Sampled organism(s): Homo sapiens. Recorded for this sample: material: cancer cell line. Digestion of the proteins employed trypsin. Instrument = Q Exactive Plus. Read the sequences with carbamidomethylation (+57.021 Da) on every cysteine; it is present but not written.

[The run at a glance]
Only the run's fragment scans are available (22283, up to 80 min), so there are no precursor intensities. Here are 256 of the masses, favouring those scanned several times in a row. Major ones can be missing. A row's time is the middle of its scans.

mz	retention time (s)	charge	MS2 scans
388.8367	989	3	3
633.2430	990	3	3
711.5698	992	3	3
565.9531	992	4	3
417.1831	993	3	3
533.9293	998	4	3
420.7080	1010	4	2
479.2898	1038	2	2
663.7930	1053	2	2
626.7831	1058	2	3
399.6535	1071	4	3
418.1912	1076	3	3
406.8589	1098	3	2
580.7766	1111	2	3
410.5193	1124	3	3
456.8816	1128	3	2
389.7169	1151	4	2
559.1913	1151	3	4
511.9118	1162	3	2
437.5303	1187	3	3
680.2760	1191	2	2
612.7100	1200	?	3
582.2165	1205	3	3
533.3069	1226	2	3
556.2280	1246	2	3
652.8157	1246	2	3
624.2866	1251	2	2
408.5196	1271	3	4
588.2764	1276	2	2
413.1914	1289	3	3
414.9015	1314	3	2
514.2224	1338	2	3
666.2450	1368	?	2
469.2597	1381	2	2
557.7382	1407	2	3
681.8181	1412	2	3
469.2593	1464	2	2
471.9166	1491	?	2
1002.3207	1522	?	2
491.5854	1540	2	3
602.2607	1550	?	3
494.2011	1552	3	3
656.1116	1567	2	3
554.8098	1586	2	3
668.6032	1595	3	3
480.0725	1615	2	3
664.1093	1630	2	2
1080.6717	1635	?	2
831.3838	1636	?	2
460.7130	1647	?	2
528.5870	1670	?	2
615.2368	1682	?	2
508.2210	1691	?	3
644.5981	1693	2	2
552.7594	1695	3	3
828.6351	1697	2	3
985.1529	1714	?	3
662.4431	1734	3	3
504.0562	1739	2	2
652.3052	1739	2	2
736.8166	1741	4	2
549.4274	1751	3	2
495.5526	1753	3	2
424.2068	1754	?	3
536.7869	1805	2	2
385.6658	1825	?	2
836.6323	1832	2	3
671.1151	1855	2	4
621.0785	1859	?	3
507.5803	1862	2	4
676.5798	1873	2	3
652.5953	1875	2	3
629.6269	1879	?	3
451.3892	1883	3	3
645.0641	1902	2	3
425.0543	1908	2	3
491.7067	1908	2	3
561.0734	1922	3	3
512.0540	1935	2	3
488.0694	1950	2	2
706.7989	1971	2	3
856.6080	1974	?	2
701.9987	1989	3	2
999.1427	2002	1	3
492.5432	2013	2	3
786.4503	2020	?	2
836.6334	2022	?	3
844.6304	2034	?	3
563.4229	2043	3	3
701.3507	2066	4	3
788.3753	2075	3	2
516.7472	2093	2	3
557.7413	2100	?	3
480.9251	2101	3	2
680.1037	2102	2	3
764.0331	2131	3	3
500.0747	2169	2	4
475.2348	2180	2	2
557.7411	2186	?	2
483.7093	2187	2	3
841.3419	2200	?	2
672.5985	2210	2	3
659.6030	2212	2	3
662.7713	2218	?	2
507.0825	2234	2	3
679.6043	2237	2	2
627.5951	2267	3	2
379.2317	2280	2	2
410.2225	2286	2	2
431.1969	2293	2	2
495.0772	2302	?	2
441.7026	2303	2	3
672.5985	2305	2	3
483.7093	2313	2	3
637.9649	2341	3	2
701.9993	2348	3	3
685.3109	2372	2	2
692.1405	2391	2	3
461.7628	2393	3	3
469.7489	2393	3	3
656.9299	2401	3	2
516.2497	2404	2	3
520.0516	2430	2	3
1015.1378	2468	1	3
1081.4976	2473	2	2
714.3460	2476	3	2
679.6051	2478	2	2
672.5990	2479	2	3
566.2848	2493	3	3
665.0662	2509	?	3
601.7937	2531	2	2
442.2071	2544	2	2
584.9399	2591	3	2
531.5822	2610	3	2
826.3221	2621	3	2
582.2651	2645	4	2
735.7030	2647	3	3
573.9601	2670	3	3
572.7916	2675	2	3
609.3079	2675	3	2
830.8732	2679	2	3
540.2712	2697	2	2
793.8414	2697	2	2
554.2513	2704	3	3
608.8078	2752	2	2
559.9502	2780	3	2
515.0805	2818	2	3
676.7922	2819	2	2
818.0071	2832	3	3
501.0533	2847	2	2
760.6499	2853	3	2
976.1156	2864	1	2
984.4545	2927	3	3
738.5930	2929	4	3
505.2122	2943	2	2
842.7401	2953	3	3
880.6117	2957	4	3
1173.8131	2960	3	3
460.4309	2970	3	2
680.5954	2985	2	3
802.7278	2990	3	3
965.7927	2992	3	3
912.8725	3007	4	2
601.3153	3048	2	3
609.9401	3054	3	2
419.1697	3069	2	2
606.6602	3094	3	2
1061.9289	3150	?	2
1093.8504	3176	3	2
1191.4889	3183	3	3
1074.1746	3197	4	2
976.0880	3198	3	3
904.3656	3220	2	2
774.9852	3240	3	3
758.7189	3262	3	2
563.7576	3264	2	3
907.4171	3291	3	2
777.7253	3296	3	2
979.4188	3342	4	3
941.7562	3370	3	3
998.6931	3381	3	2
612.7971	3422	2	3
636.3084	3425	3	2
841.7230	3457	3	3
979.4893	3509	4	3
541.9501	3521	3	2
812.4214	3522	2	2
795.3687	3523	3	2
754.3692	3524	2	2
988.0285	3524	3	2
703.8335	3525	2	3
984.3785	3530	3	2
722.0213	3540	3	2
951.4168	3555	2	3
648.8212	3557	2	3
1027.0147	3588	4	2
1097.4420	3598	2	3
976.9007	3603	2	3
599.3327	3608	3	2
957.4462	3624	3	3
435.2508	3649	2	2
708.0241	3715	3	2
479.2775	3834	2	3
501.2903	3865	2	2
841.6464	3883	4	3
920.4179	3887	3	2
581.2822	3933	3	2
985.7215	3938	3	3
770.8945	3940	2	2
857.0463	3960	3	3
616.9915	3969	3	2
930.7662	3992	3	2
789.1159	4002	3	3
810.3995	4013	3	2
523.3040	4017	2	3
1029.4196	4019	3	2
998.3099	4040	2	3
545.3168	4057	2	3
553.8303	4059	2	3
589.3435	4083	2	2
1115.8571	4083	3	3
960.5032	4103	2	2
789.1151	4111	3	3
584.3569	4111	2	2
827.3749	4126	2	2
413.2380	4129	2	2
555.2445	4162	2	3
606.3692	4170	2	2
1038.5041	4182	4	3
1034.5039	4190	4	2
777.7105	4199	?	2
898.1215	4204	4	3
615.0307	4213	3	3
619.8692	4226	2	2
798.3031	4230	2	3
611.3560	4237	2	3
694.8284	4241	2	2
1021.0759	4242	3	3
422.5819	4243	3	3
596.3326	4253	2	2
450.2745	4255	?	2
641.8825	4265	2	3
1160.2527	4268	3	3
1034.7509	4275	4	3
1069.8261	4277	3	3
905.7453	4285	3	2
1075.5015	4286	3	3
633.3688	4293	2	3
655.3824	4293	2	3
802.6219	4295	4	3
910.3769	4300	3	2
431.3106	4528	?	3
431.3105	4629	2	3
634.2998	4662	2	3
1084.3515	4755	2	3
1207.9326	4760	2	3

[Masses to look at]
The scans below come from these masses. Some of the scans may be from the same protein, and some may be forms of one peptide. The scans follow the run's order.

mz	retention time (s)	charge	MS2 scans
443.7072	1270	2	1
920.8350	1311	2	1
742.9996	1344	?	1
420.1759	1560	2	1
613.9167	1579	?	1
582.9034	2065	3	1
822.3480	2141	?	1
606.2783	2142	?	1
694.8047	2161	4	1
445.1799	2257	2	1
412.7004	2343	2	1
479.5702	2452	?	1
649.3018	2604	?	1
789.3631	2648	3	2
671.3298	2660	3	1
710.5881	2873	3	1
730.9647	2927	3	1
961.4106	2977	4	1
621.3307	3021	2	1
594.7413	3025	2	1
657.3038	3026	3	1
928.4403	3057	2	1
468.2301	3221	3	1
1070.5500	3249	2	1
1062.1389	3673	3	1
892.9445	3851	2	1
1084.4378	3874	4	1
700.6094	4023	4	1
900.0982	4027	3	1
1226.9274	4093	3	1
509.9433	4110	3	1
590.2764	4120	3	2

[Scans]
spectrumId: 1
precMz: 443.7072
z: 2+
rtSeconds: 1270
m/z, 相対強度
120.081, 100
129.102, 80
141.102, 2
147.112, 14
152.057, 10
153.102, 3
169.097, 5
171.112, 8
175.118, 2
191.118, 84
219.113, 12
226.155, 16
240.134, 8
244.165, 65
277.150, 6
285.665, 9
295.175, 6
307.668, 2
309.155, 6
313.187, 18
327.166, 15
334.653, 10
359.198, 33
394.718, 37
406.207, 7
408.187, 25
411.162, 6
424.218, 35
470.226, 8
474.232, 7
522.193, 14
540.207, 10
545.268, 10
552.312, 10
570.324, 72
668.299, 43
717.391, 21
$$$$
Match: AFKES[Phospho]PK
Posterior probability: 99%
Other possibilities: none found
Protein: Proliferation marker protein Ki-67 (MKI67, P46013)
Identified fragments:
120.08	imm(F)
129.10	y1-H2O
147.11	y1
191.12	a2
219.11	b2
226.16	y2-H2O
244.17	y2
285.67	y5-H3PO4 2+
313.19	y3-H3PO4
334.65	y5 2+
359.20	y6-H3PO4 2+
394.72	prec-H3PO4 2+
408.19	y6 2+
411.16	y3
522.19	y4-H2O
540.21	y4
545.27	b5-H3PO4
570.32	y5-H3PO4
668.30	y5
717.39	y6-H3PO4

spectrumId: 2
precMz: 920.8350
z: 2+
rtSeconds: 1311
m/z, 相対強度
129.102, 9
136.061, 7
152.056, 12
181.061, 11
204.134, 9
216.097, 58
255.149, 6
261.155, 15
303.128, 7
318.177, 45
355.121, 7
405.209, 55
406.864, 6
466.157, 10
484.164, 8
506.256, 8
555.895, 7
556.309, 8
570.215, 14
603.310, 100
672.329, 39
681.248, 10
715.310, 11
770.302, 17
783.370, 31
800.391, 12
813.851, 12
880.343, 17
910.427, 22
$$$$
Match: SQSS[Phospho]DTEQQS[Phospho]PTSGGGK
Posterior probability: 55%
Other possibilities: SQSSDT[Phospho]EQQS[Phospho]PTSGGGK, probability 30%; SQS[Phospho]SDTEQQS[Phospho]PTSGGGK, probability 10%
Positional isomers that this scan does not fully resolve.
Protein: Eukaryotic translation initiation factor 4B (EIF4B, P23588)
Identified fragments, taking the likeliest candidate:
129.10	y1-H2O
204.13	y2
216.10	b2
261.16	y3
303.13	b3
318.18	y4
405.21	y5
506.26	y6
603.31	y7
672.33	y8-H3PO4
770.30	y8
800.39	y9-H3PO4

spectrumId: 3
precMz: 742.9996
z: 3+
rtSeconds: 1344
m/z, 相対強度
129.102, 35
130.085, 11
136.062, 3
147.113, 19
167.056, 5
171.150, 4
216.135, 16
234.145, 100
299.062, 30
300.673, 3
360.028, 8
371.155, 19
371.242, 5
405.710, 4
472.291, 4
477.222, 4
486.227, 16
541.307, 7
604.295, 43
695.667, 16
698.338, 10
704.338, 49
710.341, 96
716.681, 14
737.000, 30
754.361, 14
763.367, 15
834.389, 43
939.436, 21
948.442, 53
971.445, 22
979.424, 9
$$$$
Match: LTRTS[Phospho]GETTQTHTEPTGDSK
Posterior probability: 45%
Other possibilities: LTRTSGET[Phospho]TQTHTEPTGDSK, probability 15%; LTRTSGETT[Phospho]QTHTEPTGDSK, probability 15%; LTRT[Phospho]SGETTQTHTEPTGDSK, probability 5%
Positional isomers that this scan does not fully resolve.
Protein: Proliferation marker protein Ki-67 (MKI67, P46013)
Identified fragments, taking the likeliest candidate:
129.10	y1-H2O
130.09	y1-NH3
147.11	y1
216.14	y2-H2O
234.15	y2
371.16	int. PTGD
371.24	b3
472.29	b4
477.22	y9-H2O 2+
486.23	y9 2+
541.31	b5-H3PO4
604.30	y6
710.34	prec-H3PO4 3+
737.00	prec-H2O 3+
763.37	b14-H3PO4 2+
834.39	y8
948.44	b18-H3PO4 2+
971.45	y9

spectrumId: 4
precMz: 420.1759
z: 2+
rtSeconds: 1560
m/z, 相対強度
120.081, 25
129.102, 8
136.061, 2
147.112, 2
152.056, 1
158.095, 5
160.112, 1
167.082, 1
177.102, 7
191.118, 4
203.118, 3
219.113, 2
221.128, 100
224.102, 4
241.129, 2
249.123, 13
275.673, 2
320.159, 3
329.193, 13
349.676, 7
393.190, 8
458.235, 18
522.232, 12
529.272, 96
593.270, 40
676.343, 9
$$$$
Match: DMSETEK
Posterior probability: 35%
Other possibilities: none found
Protein: NEDD4-binding protein 2 (N4BP2, Q86UW6), if the peptide is right
Identified fragments:
129.10	y1-H2O
147.11	y1
593.27	y5

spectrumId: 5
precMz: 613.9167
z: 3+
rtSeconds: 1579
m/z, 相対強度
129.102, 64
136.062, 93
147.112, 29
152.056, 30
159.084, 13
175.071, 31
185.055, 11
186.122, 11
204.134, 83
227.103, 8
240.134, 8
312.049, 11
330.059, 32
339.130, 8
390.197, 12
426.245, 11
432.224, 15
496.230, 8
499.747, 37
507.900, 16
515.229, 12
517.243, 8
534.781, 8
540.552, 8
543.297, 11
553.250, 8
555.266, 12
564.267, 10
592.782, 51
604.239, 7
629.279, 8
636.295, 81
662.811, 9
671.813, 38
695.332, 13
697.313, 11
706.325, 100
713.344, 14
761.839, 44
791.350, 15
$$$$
Match: DSQS[Phospho]ASGEERPPEADGK
Posterior probability: 80%
Other possibilities: DS[Phospho]QSASGEERPPEADGK, probability 20%
Positional isomers that this scan does not fully resolve.
Protein: Protein PRRC2A (PRRC2A, P48634)
Identified fragments, taking the likeliest candidate:
129.10	y1-H2O
147.11	y1
175.07	a2
185.06	b2-H2O
186.12	y2-H2O
204.13	y2
227.10	int. PE
390.20	y4
499.75	y9 2+
555.27	y10-H2O 2+
564.27	y10 2+
592.78	y11 2+
636.30	y12 2+
662.81	y13-H2O 2+
671.81	y13 2+
695.33	y7-H2O
706.33	y14-H3PO4 2+
713.34	y7

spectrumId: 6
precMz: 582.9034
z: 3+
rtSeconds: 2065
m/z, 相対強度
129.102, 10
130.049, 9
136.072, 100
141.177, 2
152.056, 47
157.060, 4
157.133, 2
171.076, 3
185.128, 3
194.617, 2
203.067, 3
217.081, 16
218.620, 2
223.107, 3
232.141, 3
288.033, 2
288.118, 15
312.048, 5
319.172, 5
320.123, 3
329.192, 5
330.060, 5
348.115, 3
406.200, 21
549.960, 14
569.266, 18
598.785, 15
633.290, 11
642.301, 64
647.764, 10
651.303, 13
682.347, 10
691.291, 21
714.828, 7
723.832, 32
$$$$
Match: DSYSSSRS[Phospho]DLYSSGR
Posterior probability: 35%
Other possibilities: DSYSSS[Phospho]RSDLYSSGR, probability 35%; DSYSS[Phospho]SRSDLYSSGR, probability 25%
Positional isomers that this scan does not fully resolve.
Protein: RNA-binding motif protein, X chromosome (RBMX, P38159)
Identified fragments, taking the likeliest candidate:
203.07	b2
232.14	y2
319.17	y3
348.12	b3-H2O
406.20	y4
569.27	y5
598.79	y11-H3PO4 2+
642.30	y12-H3PO4 2+
647.76	y11 2+
682.35	y6
691.29	y12 2+
723.83	y13-H3PO4 2+

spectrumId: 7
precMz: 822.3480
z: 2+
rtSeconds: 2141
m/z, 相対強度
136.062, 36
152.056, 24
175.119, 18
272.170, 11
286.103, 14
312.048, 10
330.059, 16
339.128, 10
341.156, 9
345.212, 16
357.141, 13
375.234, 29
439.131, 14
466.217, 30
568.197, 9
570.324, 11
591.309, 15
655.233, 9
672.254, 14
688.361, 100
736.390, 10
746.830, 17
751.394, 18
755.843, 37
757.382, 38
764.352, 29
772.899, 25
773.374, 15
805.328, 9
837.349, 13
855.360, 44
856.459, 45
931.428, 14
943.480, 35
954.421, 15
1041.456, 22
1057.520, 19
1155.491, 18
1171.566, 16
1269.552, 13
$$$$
Match: ESSANNSVS[Phospho]PSESLR
Posterior probability: 99%
Other possibilities: none found
Protein: Transducin-like enhancer protein 3 (TLE3, Q04726)
Identified fragments:
175.12	y1
286.10	b3-H2O
357.14	b4-H2O
375.23	y3
591.31	y5
672.25	b7-H2O
688.36	y6
757.38	y7-H3PO4
837.35	y7-H2O
855.36	y7
856.46	y8-H3PO4
943.48	y9-H3PO4
954.42	y8
1041.46	y9
1057.52	y10-H3PO4
1155.49	y10
1171.57	y11-H3PO4
1269.55	y11

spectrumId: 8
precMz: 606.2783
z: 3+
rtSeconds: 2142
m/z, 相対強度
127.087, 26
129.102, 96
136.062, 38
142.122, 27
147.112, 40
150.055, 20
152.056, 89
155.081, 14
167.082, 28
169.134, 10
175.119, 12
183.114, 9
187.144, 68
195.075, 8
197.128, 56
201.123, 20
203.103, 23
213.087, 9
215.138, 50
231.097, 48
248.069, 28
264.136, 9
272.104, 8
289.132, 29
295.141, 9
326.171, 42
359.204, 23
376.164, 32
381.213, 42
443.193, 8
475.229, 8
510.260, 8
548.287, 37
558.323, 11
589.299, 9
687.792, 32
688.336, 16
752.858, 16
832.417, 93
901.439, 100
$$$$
Match: ITEVSCKS[Phospho]PQPESFK
Posterior probability: 98%
Other possibilities: none found
Protein: Proliferation marker protein Ki-67 (MKI67, P46013)
Identified fragments:
129.10	y1-H2O
147.11	y1
187.14	a2
197.13	b2-H2O
203.10	int. TE-CO
213.09	int. TE-H2O
215.14	b2
231.10	int. TE
248.07	int. SC
289.13	int. CK
326.17	b3-H2O
376.16	int. SCK
381.21	y3
475.23	int. VSCK
510.26	y4
589.30	y5-H2O
687.79	y11 2+
688.34	y12-H3PO4 2+
752.86	y13-H3PO4 2+
832.42	y7
901.44	y8-H3PO4

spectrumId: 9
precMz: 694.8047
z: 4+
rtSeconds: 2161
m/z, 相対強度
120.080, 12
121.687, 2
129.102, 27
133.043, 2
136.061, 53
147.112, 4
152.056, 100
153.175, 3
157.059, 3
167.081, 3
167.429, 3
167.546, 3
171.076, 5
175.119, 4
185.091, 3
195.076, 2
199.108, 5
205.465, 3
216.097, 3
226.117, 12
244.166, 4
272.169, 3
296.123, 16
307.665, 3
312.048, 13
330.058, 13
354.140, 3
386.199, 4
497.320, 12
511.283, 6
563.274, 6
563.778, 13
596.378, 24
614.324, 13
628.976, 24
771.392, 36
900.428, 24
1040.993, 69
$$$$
Match: AGSSS[Phospho]PEPWARPSCTPQEGGCPRPK
Posterior probability: 70%
Other possibilities: AGSS[Phospho]SPEPWARPSCTPQEGGCPRPK, probability 20%
Positional isomers that this scan does not fully resolve.
Protein: Myb-related transcription factor, partner of profilin (MYPOP, Q86VE0)
Identified fragments, taking the likeliest candidate:
129.10	y1-H2O
133.04	imm(C(cam))
147.11	y1
216.10	b3
244.17	y2
386.20	y7 2+
497.32	y4
563.27	y10 2+
771.39	y7
900.43	y8
1040.99	y18 2+

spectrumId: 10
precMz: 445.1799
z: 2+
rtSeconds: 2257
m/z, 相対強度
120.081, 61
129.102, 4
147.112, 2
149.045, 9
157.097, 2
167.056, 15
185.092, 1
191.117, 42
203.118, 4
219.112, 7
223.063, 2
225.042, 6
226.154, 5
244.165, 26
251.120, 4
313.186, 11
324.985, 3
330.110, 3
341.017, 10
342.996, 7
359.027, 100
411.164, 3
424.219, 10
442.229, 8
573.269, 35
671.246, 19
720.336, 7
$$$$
Match: AFMES[Phospho]PK
Posterior probability: 99%
Other possibilities: none found
Protein: Proliferation marker protein Ki-67 (MKI67, P46013)
Identified fragments:
120.08	imm(F)
129.10	y1-H2O
147.11	y1
191.12	a2
219.11	b2
226.15	y2-H2O
244.17	y2
313.19	y3-H3PO4
411.16	y3
442.23	y4-H3PO4
573.27	y5-H3PO4
671.25	y5
720.34	y6-H3PO4

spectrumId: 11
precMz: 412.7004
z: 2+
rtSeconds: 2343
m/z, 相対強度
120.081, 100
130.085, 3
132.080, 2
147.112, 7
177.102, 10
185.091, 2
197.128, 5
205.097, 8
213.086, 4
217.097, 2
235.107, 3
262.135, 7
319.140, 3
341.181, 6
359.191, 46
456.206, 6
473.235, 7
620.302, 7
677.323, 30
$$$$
Match: unassigned

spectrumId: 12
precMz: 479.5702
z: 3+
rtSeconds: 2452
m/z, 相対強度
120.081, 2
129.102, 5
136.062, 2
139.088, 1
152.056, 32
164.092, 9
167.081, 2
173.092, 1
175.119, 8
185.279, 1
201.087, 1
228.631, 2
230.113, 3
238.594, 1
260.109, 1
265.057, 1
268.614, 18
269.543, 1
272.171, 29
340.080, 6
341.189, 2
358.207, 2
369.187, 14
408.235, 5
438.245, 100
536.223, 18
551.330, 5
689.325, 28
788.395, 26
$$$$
Match: KTQMAEVLPS[Phospho]PR
Posterior probability: 99%
Other possibilities: none found
Protein: DNA topoisomerase 2-alpha (TOP2A, P11388)
Identified fragments:
173.09	int. AE-CO
175.12	y1
201.09	int. AE
230.11	int. TQ
265.06	int. PS[Phospho]
268.61	y4 2+
272.17	y2
358.21	b3
438.25	y4-H3PO4
536.22	y4
551.33	y5-H3PO4
689.33	b6
788.40	b7

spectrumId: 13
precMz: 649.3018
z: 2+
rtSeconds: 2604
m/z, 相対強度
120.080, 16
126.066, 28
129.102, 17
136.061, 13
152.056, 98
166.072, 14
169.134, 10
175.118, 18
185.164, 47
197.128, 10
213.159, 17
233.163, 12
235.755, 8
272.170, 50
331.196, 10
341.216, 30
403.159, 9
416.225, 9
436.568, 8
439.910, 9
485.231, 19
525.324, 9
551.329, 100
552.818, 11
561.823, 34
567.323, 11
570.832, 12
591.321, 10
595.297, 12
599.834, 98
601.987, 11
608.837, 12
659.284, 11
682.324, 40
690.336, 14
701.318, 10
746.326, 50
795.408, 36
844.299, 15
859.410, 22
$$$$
Match: IVQISGNS[Phospho]M[Oxidation]PR
Posterior probability: 60%
Other possibilities: IVQIS[Phospho]GNSM[Oxidation]PR, probability 35%
Positional isomers that this scan does not fully resolve.
Protein: SAFB-like transcription modulator (SLTM, Q9NWH9)
Identified fragments, taking the likeliest candidate:
175.12	y1
185.16	a2
213.16	b2
272.17	y2
341.22	b3
659.28	y6-H3PO4
746.33	y7-H3PO4
844.30	y7
859.41	y8-H3PO4

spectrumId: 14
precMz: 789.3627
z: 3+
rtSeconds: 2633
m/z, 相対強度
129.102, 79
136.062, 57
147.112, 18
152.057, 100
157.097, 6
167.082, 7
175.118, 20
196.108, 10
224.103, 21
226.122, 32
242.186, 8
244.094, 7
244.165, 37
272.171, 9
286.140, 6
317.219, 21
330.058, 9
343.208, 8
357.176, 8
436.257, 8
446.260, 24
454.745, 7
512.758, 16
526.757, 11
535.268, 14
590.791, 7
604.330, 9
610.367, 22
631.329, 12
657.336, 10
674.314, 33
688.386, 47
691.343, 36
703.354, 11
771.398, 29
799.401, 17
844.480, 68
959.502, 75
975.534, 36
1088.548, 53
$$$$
Match: IKNENTEGS[Phospho]PQEDGVELEGLK
Posterior probability: 90%
Other possibilities: IKNENT[Phospho]EGSPQEDGVELEGLK, probability 10%
Positional isomers that this scan does not fully resolve.
Protein: DNA topoisomerase 2-alpha (TOP2A, P11388)
Identified fragments, taking the likeliest candidate:
129.10	y1-H2O
147.11	y1
242.19	b2
286.14	int. GVE
317.22	y3
446.26	y4
526.76	b10-H3PO4 2+
590.79	b11-H3PO4 2+
657.34	y12 2+
688.39	y6
844.48	y8
959.50	y9
1088.55	y10

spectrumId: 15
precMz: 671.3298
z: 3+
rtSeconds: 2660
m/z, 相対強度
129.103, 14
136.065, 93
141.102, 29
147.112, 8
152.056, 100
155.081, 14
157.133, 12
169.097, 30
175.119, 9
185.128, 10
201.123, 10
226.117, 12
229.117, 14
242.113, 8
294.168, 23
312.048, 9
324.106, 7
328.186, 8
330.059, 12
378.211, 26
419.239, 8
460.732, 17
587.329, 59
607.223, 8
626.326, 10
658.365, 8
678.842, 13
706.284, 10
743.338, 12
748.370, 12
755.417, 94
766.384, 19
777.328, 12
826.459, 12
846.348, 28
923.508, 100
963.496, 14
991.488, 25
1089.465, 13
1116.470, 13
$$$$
Match: RS[Phospho]PDAVASPGAPAPAPAPFR
Posterior probability: 99%
Other possibilities: none found
Protein: Homeobox protein unc-4 homolog (UNCX, A6NJT0)
Identified fragments:
141.10	int. AP-CO
155.08	int. PG
169.10	int. AP
175.12	y1
226.12	int. PGA
242.11	int. SPG
294.17	y5 2+
324.11	b2
378.21	y7 2+
419.24	y3
460.73	b10-H3PO4 2+
587.33	y5
607.22	b5
658.37	y6
706.28	b6
755.42	y7
766.38	b8-H3PO4
777.33	b7
826.46	y8
846.35	b8-H2O
923.51	y9
991.49	b11-H3PO4
1089.47	b11

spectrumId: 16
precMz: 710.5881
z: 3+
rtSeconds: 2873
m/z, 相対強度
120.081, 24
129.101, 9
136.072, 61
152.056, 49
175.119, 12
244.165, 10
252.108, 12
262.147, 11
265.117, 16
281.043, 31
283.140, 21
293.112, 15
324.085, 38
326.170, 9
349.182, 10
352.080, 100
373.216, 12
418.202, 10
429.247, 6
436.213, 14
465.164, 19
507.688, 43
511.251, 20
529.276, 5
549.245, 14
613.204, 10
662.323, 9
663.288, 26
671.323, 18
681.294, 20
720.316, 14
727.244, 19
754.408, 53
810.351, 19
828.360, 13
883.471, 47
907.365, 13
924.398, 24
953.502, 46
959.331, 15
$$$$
Match: GGHMDDGGYSMNFNMS[Phospho]SSR
Posterior probability: 70%
Other possibilities: GGHMDDGGYS[Phospho]MNFNMSSSR, probability 20%; GGHMDDGGYSMNFNMSS[Phospho]SR, probability 5%
Positional isomers that this scan does not fully resolve.
Protein: RNA-binding motif protein, X chromosome (RBMX, P38159) (or a close relative)
Identified fragments, taking the likeliest candidate:
120.08	imm(F)
175.12	y1
252.11	b3
262.15	y2
349.18	y3
418.20	y4-H3PO4
549.25	y5-H3PO4
613.20	b6
663.29	y6-H3PO4
727.24	b8
810.35	y7-H3PO4
924.40	y8-H3PO4
959.33	b10-H2O

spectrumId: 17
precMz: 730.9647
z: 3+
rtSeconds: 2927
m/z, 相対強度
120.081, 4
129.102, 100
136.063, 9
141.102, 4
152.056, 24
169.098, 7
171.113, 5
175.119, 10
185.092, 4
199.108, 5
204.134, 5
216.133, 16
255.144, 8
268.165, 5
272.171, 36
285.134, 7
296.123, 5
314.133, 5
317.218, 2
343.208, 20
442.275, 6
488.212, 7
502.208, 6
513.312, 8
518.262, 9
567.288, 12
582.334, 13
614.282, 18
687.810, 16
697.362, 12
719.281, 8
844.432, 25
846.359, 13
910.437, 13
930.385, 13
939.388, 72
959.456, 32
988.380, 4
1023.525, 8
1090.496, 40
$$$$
Match: SKGESDDFHMDFDS[Phospho]AVAPR
Posterior probability: 99%
Other possibilities: none found
Protein: DNA topoisomerase 2-alpha (TOP2A, P11388)
Identified fragments:
120.08	imm(F)
141.10	int. AP-CO
169.10	int. AP
171.11	int. AV
175.12	y1
199.11	b2-NH3
216.13	b2
255.14	b3-H2O
268.17	int. VAP
272.17	y2
285.13	int. FH
343.21	y3
442.28	y4
502.21	b9 2+
513.31	y5
582.33	y6-H3PO4
614.28	y11-H3PO4 2+
687.81	y12-H3PO4 2+
697.36	y7-H3PO4
719.28	b7
844.43	y8-H3PO4
846.36	y15-H3PO4 2+
939.39	y17-H3PO4 2+
959.46	y9-H3PO4
988.38	y17 2+
1090.50	y10-H3PO4

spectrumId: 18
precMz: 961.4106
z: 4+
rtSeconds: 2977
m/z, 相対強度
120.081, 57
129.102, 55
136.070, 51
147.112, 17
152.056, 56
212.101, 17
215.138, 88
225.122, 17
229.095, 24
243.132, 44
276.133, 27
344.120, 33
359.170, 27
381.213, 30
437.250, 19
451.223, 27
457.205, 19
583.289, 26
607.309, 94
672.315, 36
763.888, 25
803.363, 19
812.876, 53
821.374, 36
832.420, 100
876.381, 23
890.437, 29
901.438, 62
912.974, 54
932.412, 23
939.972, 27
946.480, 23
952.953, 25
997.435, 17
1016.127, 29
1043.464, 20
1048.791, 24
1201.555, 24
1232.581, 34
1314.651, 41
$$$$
Against scan 8, the neutral mass is about 2025.80 Da heavier. Shared peaks include scan 8's y1, y3 and y7.
Match: ELFQT[Phospho]PGHTEESMTDDKITEVSCKS[Phospho]PQPESFK
Posterior probability: 55%
Other possibilities: ELFQTPGHTEESMTDDKITEVS[Phospho]CKS[Phospho]PQPESFK, probability 10%; ELFQTPGHTEES[Phospho]MTDDKITEVSCKS[Phospho]PQPESFK, probability 10%; ELFQTPGHTEESMT[Phospho]DDKITEVSCKS[Phospho]PQPESFK, probability 5%
Positional isomers that this scan does not fully resolve.
Protein: Proliferation marker protein Ki-67 (MKI67, P46013), if the peptide is right
Identified fragments, taking the likeliest candidate:
120.08	imm(F)
129.10	y1-H2O
147.11	y1
215.14	a2
225.12	b2-H2O
243.13	b2
381.21	y3
451.22	y8-H3PO4 2+
607.31	y5
832.42	y7
901.44	y8-H3PO4
997.44	y25 3+
1048.79	y27 3+

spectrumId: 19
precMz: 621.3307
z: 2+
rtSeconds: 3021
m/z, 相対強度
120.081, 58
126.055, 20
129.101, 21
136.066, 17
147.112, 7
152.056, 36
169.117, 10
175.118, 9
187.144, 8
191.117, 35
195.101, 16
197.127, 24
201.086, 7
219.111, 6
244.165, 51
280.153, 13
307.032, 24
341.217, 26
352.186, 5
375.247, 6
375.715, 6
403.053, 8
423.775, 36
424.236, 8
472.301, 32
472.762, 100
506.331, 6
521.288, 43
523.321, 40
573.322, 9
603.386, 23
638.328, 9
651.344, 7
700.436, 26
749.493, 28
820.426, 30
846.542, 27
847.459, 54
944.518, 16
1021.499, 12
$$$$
Match: EAPPPVLLT[Phospho]PK
Posterior probability: 99%
Other possibilities: none found
Protein: Protein PRRC2A (PRRC2A, P48634)
Identified fragments:
129.10	y1-H2O
147.11	y1
197.13	int. PV
201.09	b2
244.17	y2
375.25	y7-H3PO4 2+
423.78	y8-H3PO4 2+
424.24	y7 2+
472.30	y9-H3PO4 2+
472.76	y8 2+
521.29	y9 2+
651.34	y5
749.49	y7-H3PO4
846.54	y8-H3PO4
847.46	y7
944.52	y8

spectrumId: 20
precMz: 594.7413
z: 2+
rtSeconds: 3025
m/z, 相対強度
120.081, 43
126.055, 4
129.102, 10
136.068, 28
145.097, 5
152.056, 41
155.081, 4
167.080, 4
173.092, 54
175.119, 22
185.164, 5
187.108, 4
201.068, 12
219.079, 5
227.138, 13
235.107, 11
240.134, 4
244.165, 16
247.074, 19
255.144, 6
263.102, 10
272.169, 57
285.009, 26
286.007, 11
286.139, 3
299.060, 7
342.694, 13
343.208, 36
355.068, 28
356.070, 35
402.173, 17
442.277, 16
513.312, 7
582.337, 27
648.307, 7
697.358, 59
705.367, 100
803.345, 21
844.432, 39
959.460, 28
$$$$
Compared with scan 17, this peptide measures about 1002.40 Da lighter. The peaks in common include scan 17's y1, y2, y3, y4 and y5.
Match: MDFDS[Phospho]AVAPR
Posterior probability: 99%
Other possibilities: none found
Protein: DNA topoisomerase 2-alpha (TOP2A, P11388)
Identified fragments:
120.08	imm(F)
175.12	y1
219.08	a2
235.11	int. DF-CO
247.07	b2
255.14	y2-NH3
263.10	int. DF
272.17	y2
343.21	y3
442.28	y4
513.31	y5
582.34	y6-H3PO4
697.36	y7-H3PO4
844.43	y8-H3PO4
959.46	y9-H3PO4

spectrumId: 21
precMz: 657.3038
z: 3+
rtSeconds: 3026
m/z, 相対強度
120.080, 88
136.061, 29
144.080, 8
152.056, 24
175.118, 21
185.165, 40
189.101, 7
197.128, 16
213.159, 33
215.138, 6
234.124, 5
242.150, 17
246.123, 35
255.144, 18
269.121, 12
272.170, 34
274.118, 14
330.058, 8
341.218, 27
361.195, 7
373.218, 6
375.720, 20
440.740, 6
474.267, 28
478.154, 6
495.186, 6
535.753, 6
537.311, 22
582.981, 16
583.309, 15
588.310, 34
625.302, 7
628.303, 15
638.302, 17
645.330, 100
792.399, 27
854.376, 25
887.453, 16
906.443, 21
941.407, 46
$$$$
Match: VLLQAS[Phospho]QDENFGNTTPR
Posterior probability: 99%
Other possibilities: none found
Protein: Nuclear pore complex protein Nup107 (NUP107, P57740)
Identified fragments:
120.08	imm(F)
175.12	y1
185.17	a2
213.16	b2
242.15	int. LQ
255.14	y2-NH3
272.17	y2
373.22	y3
474.27	y4
588.31	y5
628.30	y6-NH3
645.33	y6
792.40	y7
906.44	y8

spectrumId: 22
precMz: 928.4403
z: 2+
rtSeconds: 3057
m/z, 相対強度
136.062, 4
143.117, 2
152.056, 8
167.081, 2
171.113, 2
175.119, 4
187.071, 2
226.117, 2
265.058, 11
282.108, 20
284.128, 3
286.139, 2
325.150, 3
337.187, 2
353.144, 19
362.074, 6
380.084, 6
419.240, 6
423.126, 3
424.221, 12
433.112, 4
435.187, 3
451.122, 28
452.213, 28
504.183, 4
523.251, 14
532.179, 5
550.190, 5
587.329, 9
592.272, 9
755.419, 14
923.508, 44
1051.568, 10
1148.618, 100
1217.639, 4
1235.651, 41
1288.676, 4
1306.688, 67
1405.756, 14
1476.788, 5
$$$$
Compared with scan 15, this peptide measures about 156.10 Da lighter. Shared peaks include that scan's y1, y3, y5, y7 and y9. Shifted by that mass: scan 15's b5 to 451.12 (b4 here), b6 to 550.19 (b5 here).
Match: S[Phospho]PDAVASPGAPAPAPAPFR
Posterior probability: 99%
Other possibilities: none found
Protein: Homeobox protein unc-4 homolog (UNCX, A6NJT0)
Identified fragments:
143.12	int. AV-CO
167.08	b2-H3PO4
171.11	int. AV
175.12	y1
187.07	int. DA
226.12	int. PGA
265.06	b2
282.11	b3-H3PO4
286.14	int. DAV
337.19	int. APAP
353.14	b4-H3PO4
362.07	b3-H2O
380.08	b3
419.24	y3
423.13	a4
433.11	b4-H2O
451.12	b4
452.21	b5-H3PO4
523.25	b6-H3PO4
532.18	b5-H2O
550.19	b5
587.33	y5
755.42	y7
923.51	y9
1051.57	y11
1148.62	y12
1217.64	y13-H2O
1235.65	y13
1288.68	y14-H2O
1306.69	y14
1405.76	y15
1476.79	y16

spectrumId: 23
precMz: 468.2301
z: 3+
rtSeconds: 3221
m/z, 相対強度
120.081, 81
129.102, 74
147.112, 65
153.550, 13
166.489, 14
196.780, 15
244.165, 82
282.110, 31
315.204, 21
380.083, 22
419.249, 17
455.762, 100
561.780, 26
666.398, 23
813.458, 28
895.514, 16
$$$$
Match: LPS[Phospho]DPFTHLAPK
Posterior probability: 99%
Other possibilities: none found
Protein: Endoribonuclease Dicer (DICER1, Q9UPY3)
Identified fragments:
120.08	imm(F)
129.10	y1-H2O
147.11	y1
244.17	y2
315.20	y3
380.08	int. PS[Phospho]D
455.76	y8 2+
666.40	y6
813.46	y7

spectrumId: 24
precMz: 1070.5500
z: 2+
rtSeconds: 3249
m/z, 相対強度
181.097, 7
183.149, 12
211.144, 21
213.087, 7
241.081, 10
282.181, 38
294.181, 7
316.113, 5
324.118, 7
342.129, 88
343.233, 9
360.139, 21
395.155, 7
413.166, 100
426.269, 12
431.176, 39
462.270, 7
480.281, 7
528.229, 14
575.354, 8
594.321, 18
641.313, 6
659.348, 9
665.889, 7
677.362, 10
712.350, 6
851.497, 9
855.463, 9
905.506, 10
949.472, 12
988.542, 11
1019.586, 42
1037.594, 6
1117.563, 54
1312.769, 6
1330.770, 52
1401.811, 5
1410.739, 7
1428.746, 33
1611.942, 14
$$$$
Match: [Acetyl]-SETAPLAPTIPAPAEKT[Phospho]PVK
Posterior probability: 90%
Other possibilities: none found
Protein: Histone H1.3 (H1-3, P16402)
Identified fragments:
183.15	int. PL-CO
211.14	int. PL
241.08	b2-H2O
282.18	int. APL
342.13	b3-H2O
343.23	y3
360.14	b3
413.17	b4-H2O
426.27	y4-H3PO4
431.18	b4
480.28	int. PLAPT
528.23	b5
594.32	int. PAPAEK
641.31	b6
665.89	y13-H3PO4 2+
712.35	b7
851.50	y8-H3PO4
855.46	y16 2+
949.47	y8
1019.59	y10-H3PO4
1117.56	y10
1330.77	y13-H3PO4
1401.81	y14-H3PO4
1410.74	y13-H2O
1428.75	y13
1611.94	y16-H3PO4

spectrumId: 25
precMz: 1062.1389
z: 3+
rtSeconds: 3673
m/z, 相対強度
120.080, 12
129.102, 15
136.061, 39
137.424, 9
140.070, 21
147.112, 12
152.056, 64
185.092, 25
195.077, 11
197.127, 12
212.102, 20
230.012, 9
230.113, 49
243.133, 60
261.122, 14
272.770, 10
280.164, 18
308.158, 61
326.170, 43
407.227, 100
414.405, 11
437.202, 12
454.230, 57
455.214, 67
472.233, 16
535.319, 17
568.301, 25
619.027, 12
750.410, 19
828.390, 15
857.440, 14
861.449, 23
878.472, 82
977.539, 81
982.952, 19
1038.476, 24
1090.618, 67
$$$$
Match: QTLELCTFEEGS[Phospho]QMDNMLVQTNKPYK
Posterior probability: 85%
Other possibilities: QTLELCT[Phospho]FEEGSQMDNMLVQTNKPYK, probability 5%
Positional isomers that this scan does not fully resolve.
Protein: Zinc finger and BTB domain-containing protein 2 (ZBTB2, Q8N680)
Identified fragments, taking the likeliest candidate:
120.08	imm(F)
129.10	y1-H2O
147.11	y1
212.10	b2-H2O
230.11	b2
243.13	int. LE
261.12	int. PY
326.17	b3-NH3
407.23	y3
454.23	b4-H2O
455.21	b4-NH3
472.23	b4
535.32	y4
750.41	y6
828.39	b7-H2O
861.45	y7-NH3
878.47	y7
977.54	y8
982.95	y17-H3PO4 2+
1090.62	y9

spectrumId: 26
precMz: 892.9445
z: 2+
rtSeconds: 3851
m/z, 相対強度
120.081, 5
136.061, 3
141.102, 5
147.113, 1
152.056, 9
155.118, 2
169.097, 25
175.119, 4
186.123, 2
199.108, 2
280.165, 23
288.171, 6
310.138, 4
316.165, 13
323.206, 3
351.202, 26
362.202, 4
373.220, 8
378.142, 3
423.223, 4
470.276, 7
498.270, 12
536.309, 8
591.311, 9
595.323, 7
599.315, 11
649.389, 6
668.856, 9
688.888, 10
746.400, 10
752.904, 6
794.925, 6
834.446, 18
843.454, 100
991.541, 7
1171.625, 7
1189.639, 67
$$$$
Match: S[Phospho]LPAFPTSSLLTQSQK
Posterior probability: 99%
Other possibilities: none found
Protein: Lysosomal-trafficking regulator (LYST, Q99698)
Identified fragments:
120.08	imm(F)
141.10	int. PA-CO
147.11	y1
169.10	int. PA
199.11	int. PT
280.17	b3-H3PO4
316.17	int. PAF
351.20	b4-H3PO4
362.20	y3
378.14	b3
498.27	b5-H3PO4
591.31	y5
595.32	y11 2+
668.86	y12 2+
752.90	y14 2+
991.54	y9
1171.63	y11-H2O
1189.64	y11

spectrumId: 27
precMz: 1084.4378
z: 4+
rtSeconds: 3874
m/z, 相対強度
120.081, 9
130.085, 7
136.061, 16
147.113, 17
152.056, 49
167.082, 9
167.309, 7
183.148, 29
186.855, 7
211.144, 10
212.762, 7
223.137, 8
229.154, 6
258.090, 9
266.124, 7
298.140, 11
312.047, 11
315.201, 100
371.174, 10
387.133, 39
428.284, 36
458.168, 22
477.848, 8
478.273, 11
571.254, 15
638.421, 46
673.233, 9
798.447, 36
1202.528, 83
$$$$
Match: HQIVTMS[Phospho]NDVSEEES[Phospho]EEEEEDSDEEEVELCPILPAK
Posterior probability: 10%
Other possibilities: HQIVTMS[Phospho]NDVS[Phospho]EEESEEEEEDSDEEEVELCPILPAK, probability 10%; HQIVTMS[Phospho]NDVSEEESEEEEEDS[Phospho]DEEEVELCPILPAK, probability 10%; HQIVT[Phospho]MSNDVSEEES[Phospho]EEEEEDSDEEEVELCPILPAK, probability 5%
Positional isomers that this scan does not fully resolve.
Protein: Nucleoplasmin-3 (NPM3, O75607), if the peptide is right
Identified fragments, taking the likeliest candidate:
130.09	y1-NH3
147.11	y1
183.15	int. PI-CO
211.14	int. PI
258.09	int. CP
266.12	b2
315.20	y3
371.17	int. LCP
428.28	y4
478.27	b4
638.42	y6
798.45	y7

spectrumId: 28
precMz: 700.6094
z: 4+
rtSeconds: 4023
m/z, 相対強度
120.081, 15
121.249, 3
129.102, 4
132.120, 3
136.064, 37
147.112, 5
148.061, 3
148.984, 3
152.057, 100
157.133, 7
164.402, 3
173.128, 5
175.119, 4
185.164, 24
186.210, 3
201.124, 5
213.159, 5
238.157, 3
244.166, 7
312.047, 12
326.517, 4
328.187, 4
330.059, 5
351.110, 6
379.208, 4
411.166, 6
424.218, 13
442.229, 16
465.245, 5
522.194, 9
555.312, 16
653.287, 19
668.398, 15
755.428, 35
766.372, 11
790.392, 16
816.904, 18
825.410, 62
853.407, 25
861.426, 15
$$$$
Match: VIDLTHDNKDDLQAAIALSLLES[Phospho]PK
Posterior probability: 90%
Other possibilities: none found
Protein: Ubiquitin carboxyl-terminal hydrolase 28 (USP28, Q96RU2)
Identified fragments:
129.10	y1-H2O
147.11	y1
173.13	int. LS-CO
185.16	a2
201.12	int. LS
213.16	b2
244.17	y2
328.19	b3
411.17	y3
442.23	y4-H3PO4
522.19	y4-H2O
555.31	y5-H3PO4
653.29	y5
668.40	y6-H3PO4
755.43	y7-H3PO4
766.37	y6
816.90	b15-NH3 2+
825.41	b15 2+
853.41	y7

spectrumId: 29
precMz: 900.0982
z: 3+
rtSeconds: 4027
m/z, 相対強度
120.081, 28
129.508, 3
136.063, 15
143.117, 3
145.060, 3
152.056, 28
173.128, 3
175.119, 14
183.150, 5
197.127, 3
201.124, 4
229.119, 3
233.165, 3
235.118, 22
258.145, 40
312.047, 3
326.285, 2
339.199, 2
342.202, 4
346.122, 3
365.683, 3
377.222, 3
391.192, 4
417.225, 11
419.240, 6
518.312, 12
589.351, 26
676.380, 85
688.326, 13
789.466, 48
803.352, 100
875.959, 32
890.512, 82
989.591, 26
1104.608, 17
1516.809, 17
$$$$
Match: SGLFTNTEPHS[Phospho]ITEDVTISAVMLR
Posterior probability: 60%
Other possibilities: SGLFTNTEPHSIT[Phospho]EDVTISAVMLR, probability 35%
Positional isomers that this scan does not fully resolve.
Protein: Nuclear pore complex protein Nup107 (NUP107, P57740)
Identified fragments, taking the likeliest candidate:
120.08	imm(F)
145.06	b2
173.13	int. VT-CO
175.12	y1
201.12	int. VT
235.12	int. PH
258.15	b3
346.12	int. TED
419.24	y3
518.31	y4
589.35	y5
676.38	y6
789.47	y7
875.96	y16-H3PO4 2+
890.51	y8
1104.61	y10
1516.81	y14-H3PO4

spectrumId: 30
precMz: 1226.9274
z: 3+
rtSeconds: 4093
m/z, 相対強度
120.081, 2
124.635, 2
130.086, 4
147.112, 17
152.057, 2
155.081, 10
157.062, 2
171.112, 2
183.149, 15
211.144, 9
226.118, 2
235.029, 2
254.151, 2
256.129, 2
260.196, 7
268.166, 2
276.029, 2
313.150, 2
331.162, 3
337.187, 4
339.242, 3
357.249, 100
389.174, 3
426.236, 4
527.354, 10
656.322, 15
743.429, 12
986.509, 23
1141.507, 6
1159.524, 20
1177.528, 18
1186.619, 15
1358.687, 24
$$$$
Match: LGTTAGQMCSGLPGLSSVDINNFGDSINESEGIPLK
Posterior probability: 90%
Other possibilities: none found
Protein: Proliferation marker protein Ki-67 (MKI67, P46013)
Identified fragments:
120.08	imm(F)
130.09	y1-NH3
147.11	y1
155.08	int. PG
171.11	b2
183.15	int. LP-CO
211.14	int. LP
254.15	b3-H2O
260.20	y2
268.17	int. GLP
331.16	int. GTTA
357.25	y3
426.24	b5-H2O
527.35	y5
743.43	y7
986.51	y9
1159.52	b12-H2O
1177.53	b12
1186.62	y11
1358.69	y13

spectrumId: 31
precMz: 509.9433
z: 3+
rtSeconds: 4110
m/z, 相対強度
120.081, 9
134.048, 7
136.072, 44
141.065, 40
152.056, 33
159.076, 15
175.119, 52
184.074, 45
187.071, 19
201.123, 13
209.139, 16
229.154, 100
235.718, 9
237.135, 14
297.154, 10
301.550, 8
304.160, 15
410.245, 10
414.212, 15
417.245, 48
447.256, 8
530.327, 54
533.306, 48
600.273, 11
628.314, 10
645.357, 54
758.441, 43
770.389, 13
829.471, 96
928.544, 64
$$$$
Match: ADYLHVALDLLER
Posterior probability: 99%
Other possibilities: none found
Protein: Myeloperoxidase (MPO, P05164)
Identified fragments:
159.08	a2
175.12	y1
187.07	b2
209.14	int. HV-CO
237.14	int. HV
304.16	y2
414.21	int. YLH
417.25	y3
530.33	y4
533.31	y9 2+
600.27	b5
645.36	y5
758.44	y6
770.39	b7
829.47	y7
928.54	y8

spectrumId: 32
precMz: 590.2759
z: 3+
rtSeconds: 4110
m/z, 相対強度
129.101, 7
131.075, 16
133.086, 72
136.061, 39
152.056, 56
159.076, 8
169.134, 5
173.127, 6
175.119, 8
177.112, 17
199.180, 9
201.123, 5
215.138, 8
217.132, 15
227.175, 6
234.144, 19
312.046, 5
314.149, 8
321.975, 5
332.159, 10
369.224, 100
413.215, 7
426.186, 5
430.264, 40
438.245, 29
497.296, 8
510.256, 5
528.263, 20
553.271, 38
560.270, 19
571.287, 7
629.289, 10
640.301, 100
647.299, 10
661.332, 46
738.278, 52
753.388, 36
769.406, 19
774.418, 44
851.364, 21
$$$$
Match: ASPFSVESLLSDS[Phospho]PPR
Posterior probability: 99%
Other possibilities: none found
Protein: Homeobox protein unc-4 homolog (UNCX, A6NJT0)
Identified fragments:
159.08	b2
173.13	int. SL-CO
175.12	y1
199.18	int. LL-CO
201.12	int. SL
227.18	int. LL
314.15	int. SPF-H2O
332.16	int. SPF
369.22	y3
426.19	y7 2+
438.25	y4-H3PO4
553.27	y5-H3PO4
560.27	int. PFSVE
571.29	b6-H2O
640.30	y11 2+
647.30	int. PFSVES
738.28	y6
753.39	y7-H3PO4
851.36	y7

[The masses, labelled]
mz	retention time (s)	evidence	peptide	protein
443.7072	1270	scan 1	AFKES[Phospho]PK	MKI67
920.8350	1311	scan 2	SQSS[Phospho]DTEQQS[Phospho]PTSGGGK (site uncertain)	EIF4B
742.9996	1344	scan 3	LTRTS[Phospho]GETTQTHTEPTGDSK (site uncertain)	MKI67
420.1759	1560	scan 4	DMSETEK (only a guess)	N4BP2, if the peptide is right
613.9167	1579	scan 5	DSQS[Phospho]ASGEERPPEADGK (site uncertain)	PRRC2A
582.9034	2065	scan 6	DSYSSSRS[Phospho]DLYSSGR (site uncertain)	RBMX
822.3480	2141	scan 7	ESSANNSVS[Phospho]PSESLR	TLE3
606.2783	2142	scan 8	ITEVSCKS[Phospho]PQPESFK	MKI67
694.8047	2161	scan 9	AGSSS[Phospho]PEPWARPSCTPQEGGCPRPK (site uncertain)	MYPOP
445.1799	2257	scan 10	AFMES[Phospho]PK	MKI67
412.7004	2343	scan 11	not assigned	-
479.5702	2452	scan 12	KTQMAEVLPS[Phospho]PR	TOP2A
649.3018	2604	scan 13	IVQISGNS[Phospho]M[Oxidation]PR (site uncertain)	SLTM
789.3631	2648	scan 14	IKNENTEGS[Phospho]PQEDGVELEGLK (site uncertain)	TOP2A
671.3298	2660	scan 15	RS[Phospho]PDAVASPGAPAPAPAPFR	UNCX
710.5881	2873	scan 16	GGHMDDGGYSMNFNMS[Phospho]SSR (site uncertain)	RBMX (or a close relative)
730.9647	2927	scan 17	SKGESDDFHMDFDS[Phospho]AVAPR	TOP2A
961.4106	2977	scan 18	ELFQT[Phospho]PGHTEESMTDDKITEVSCKS[Phospho]PQPESFK (uncertain)	MKI67, if the peptide is right
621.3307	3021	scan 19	EAPPPVLLT[Phospho]PK	PRRC2A
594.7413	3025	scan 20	MDFDS[Phospho]AVAPR	TOP2A
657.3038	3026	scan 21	VLLQAS[Phospho]QDENFGNTTPR	NUP107
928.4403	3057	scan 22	S[Phospho]PDAVASPGAPAPAPAPFR	UNCX
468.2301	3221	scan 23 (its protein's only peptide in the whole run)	LPS[Phospho]DPFTHLAPK	DICER1 (rests on one peptide)
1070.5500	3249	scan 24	[Acetyl]-SETAPLAPTIPAPAEKT[Phospho]PVK	H1-3
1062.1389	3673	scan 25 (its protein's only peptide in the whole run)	QTLELCTFEEGS[Phospho]QMDNMLVQTNKPYK (site uncertain)	ZBTB2 (rests on one peptide)
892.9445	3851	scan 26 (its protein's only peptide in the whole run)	S[Phospho]LPAFPTSSLLTQSQK	LYST (rests on one peptide)
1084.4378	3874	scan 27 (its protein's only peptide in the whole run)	HQIVTMS[Phospho]NDVSEEES[Phospho]EEEEEDSDEEEVELCPILPAK (only a guess)	NPM3, if the peptide is right (rests on one peptide)
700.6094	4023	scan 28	VIDLTHDNKDDLQAAIALSLLES[Phospho]PK	USP28
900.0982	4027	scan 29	SGLFTNTEPHS[Phospho]ITEDVTISAVMLR (site uncertain)	NUP107
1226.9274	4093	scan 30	LGTTAGQMCSGLPGLSSVDINNFGDSINESEGIPLK	MKI67
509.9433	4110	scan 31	ADYLHVALDLLER	MPO
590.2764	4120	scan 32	ASPFSVESLLSDS[Phospho]PPR	UNCX

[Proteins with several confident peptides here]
- Scans 1, 3, 8, 10 and 30: 5 peptides of Proliferation marker protein Ki-67 (MKI67, P46013). These scans cover residues 467-502, 1675-1681, 2459-2473, 2501-2520 and 2524-2530 of its 3256 residues. Scan 18 may belong here too.
- Scans 5 and 19: 2 peptides of Protein PRRC2A (PRRC2A, P48634). These scans cover residues 360-376 and 1339-1349 of its 2157 residues.
- Scans 6 and 16: 2 peptides of RNA-binding motif protein, X chromosome (RBMX, P38159). These scans cover residues 126-144 and 325-339 of its 391 residues. 1 of the peptides could also come from a close relative.
- Scans 12, 14, 17 and 20: 4 peptides of DNA topoisomerase 2-alpha (TOP2A, P11388). These scans cover residues 1204-1215, 1239-1259 and 1491-1509 of its 1531 residues.
- Scans 15, 22 and 32: 3 peptides of Homeobox protein unc-4 homolog (UNCX, A6NJT0). These scans cover residues 329-344 and 442-461 of its 531 residues.
- Scans 21 and 29: 2 peptides of Nuclear pore complex protein Nup107 (NUP107, P57740). These scans cover residues 32-48 and 119-142 of its 925 residues.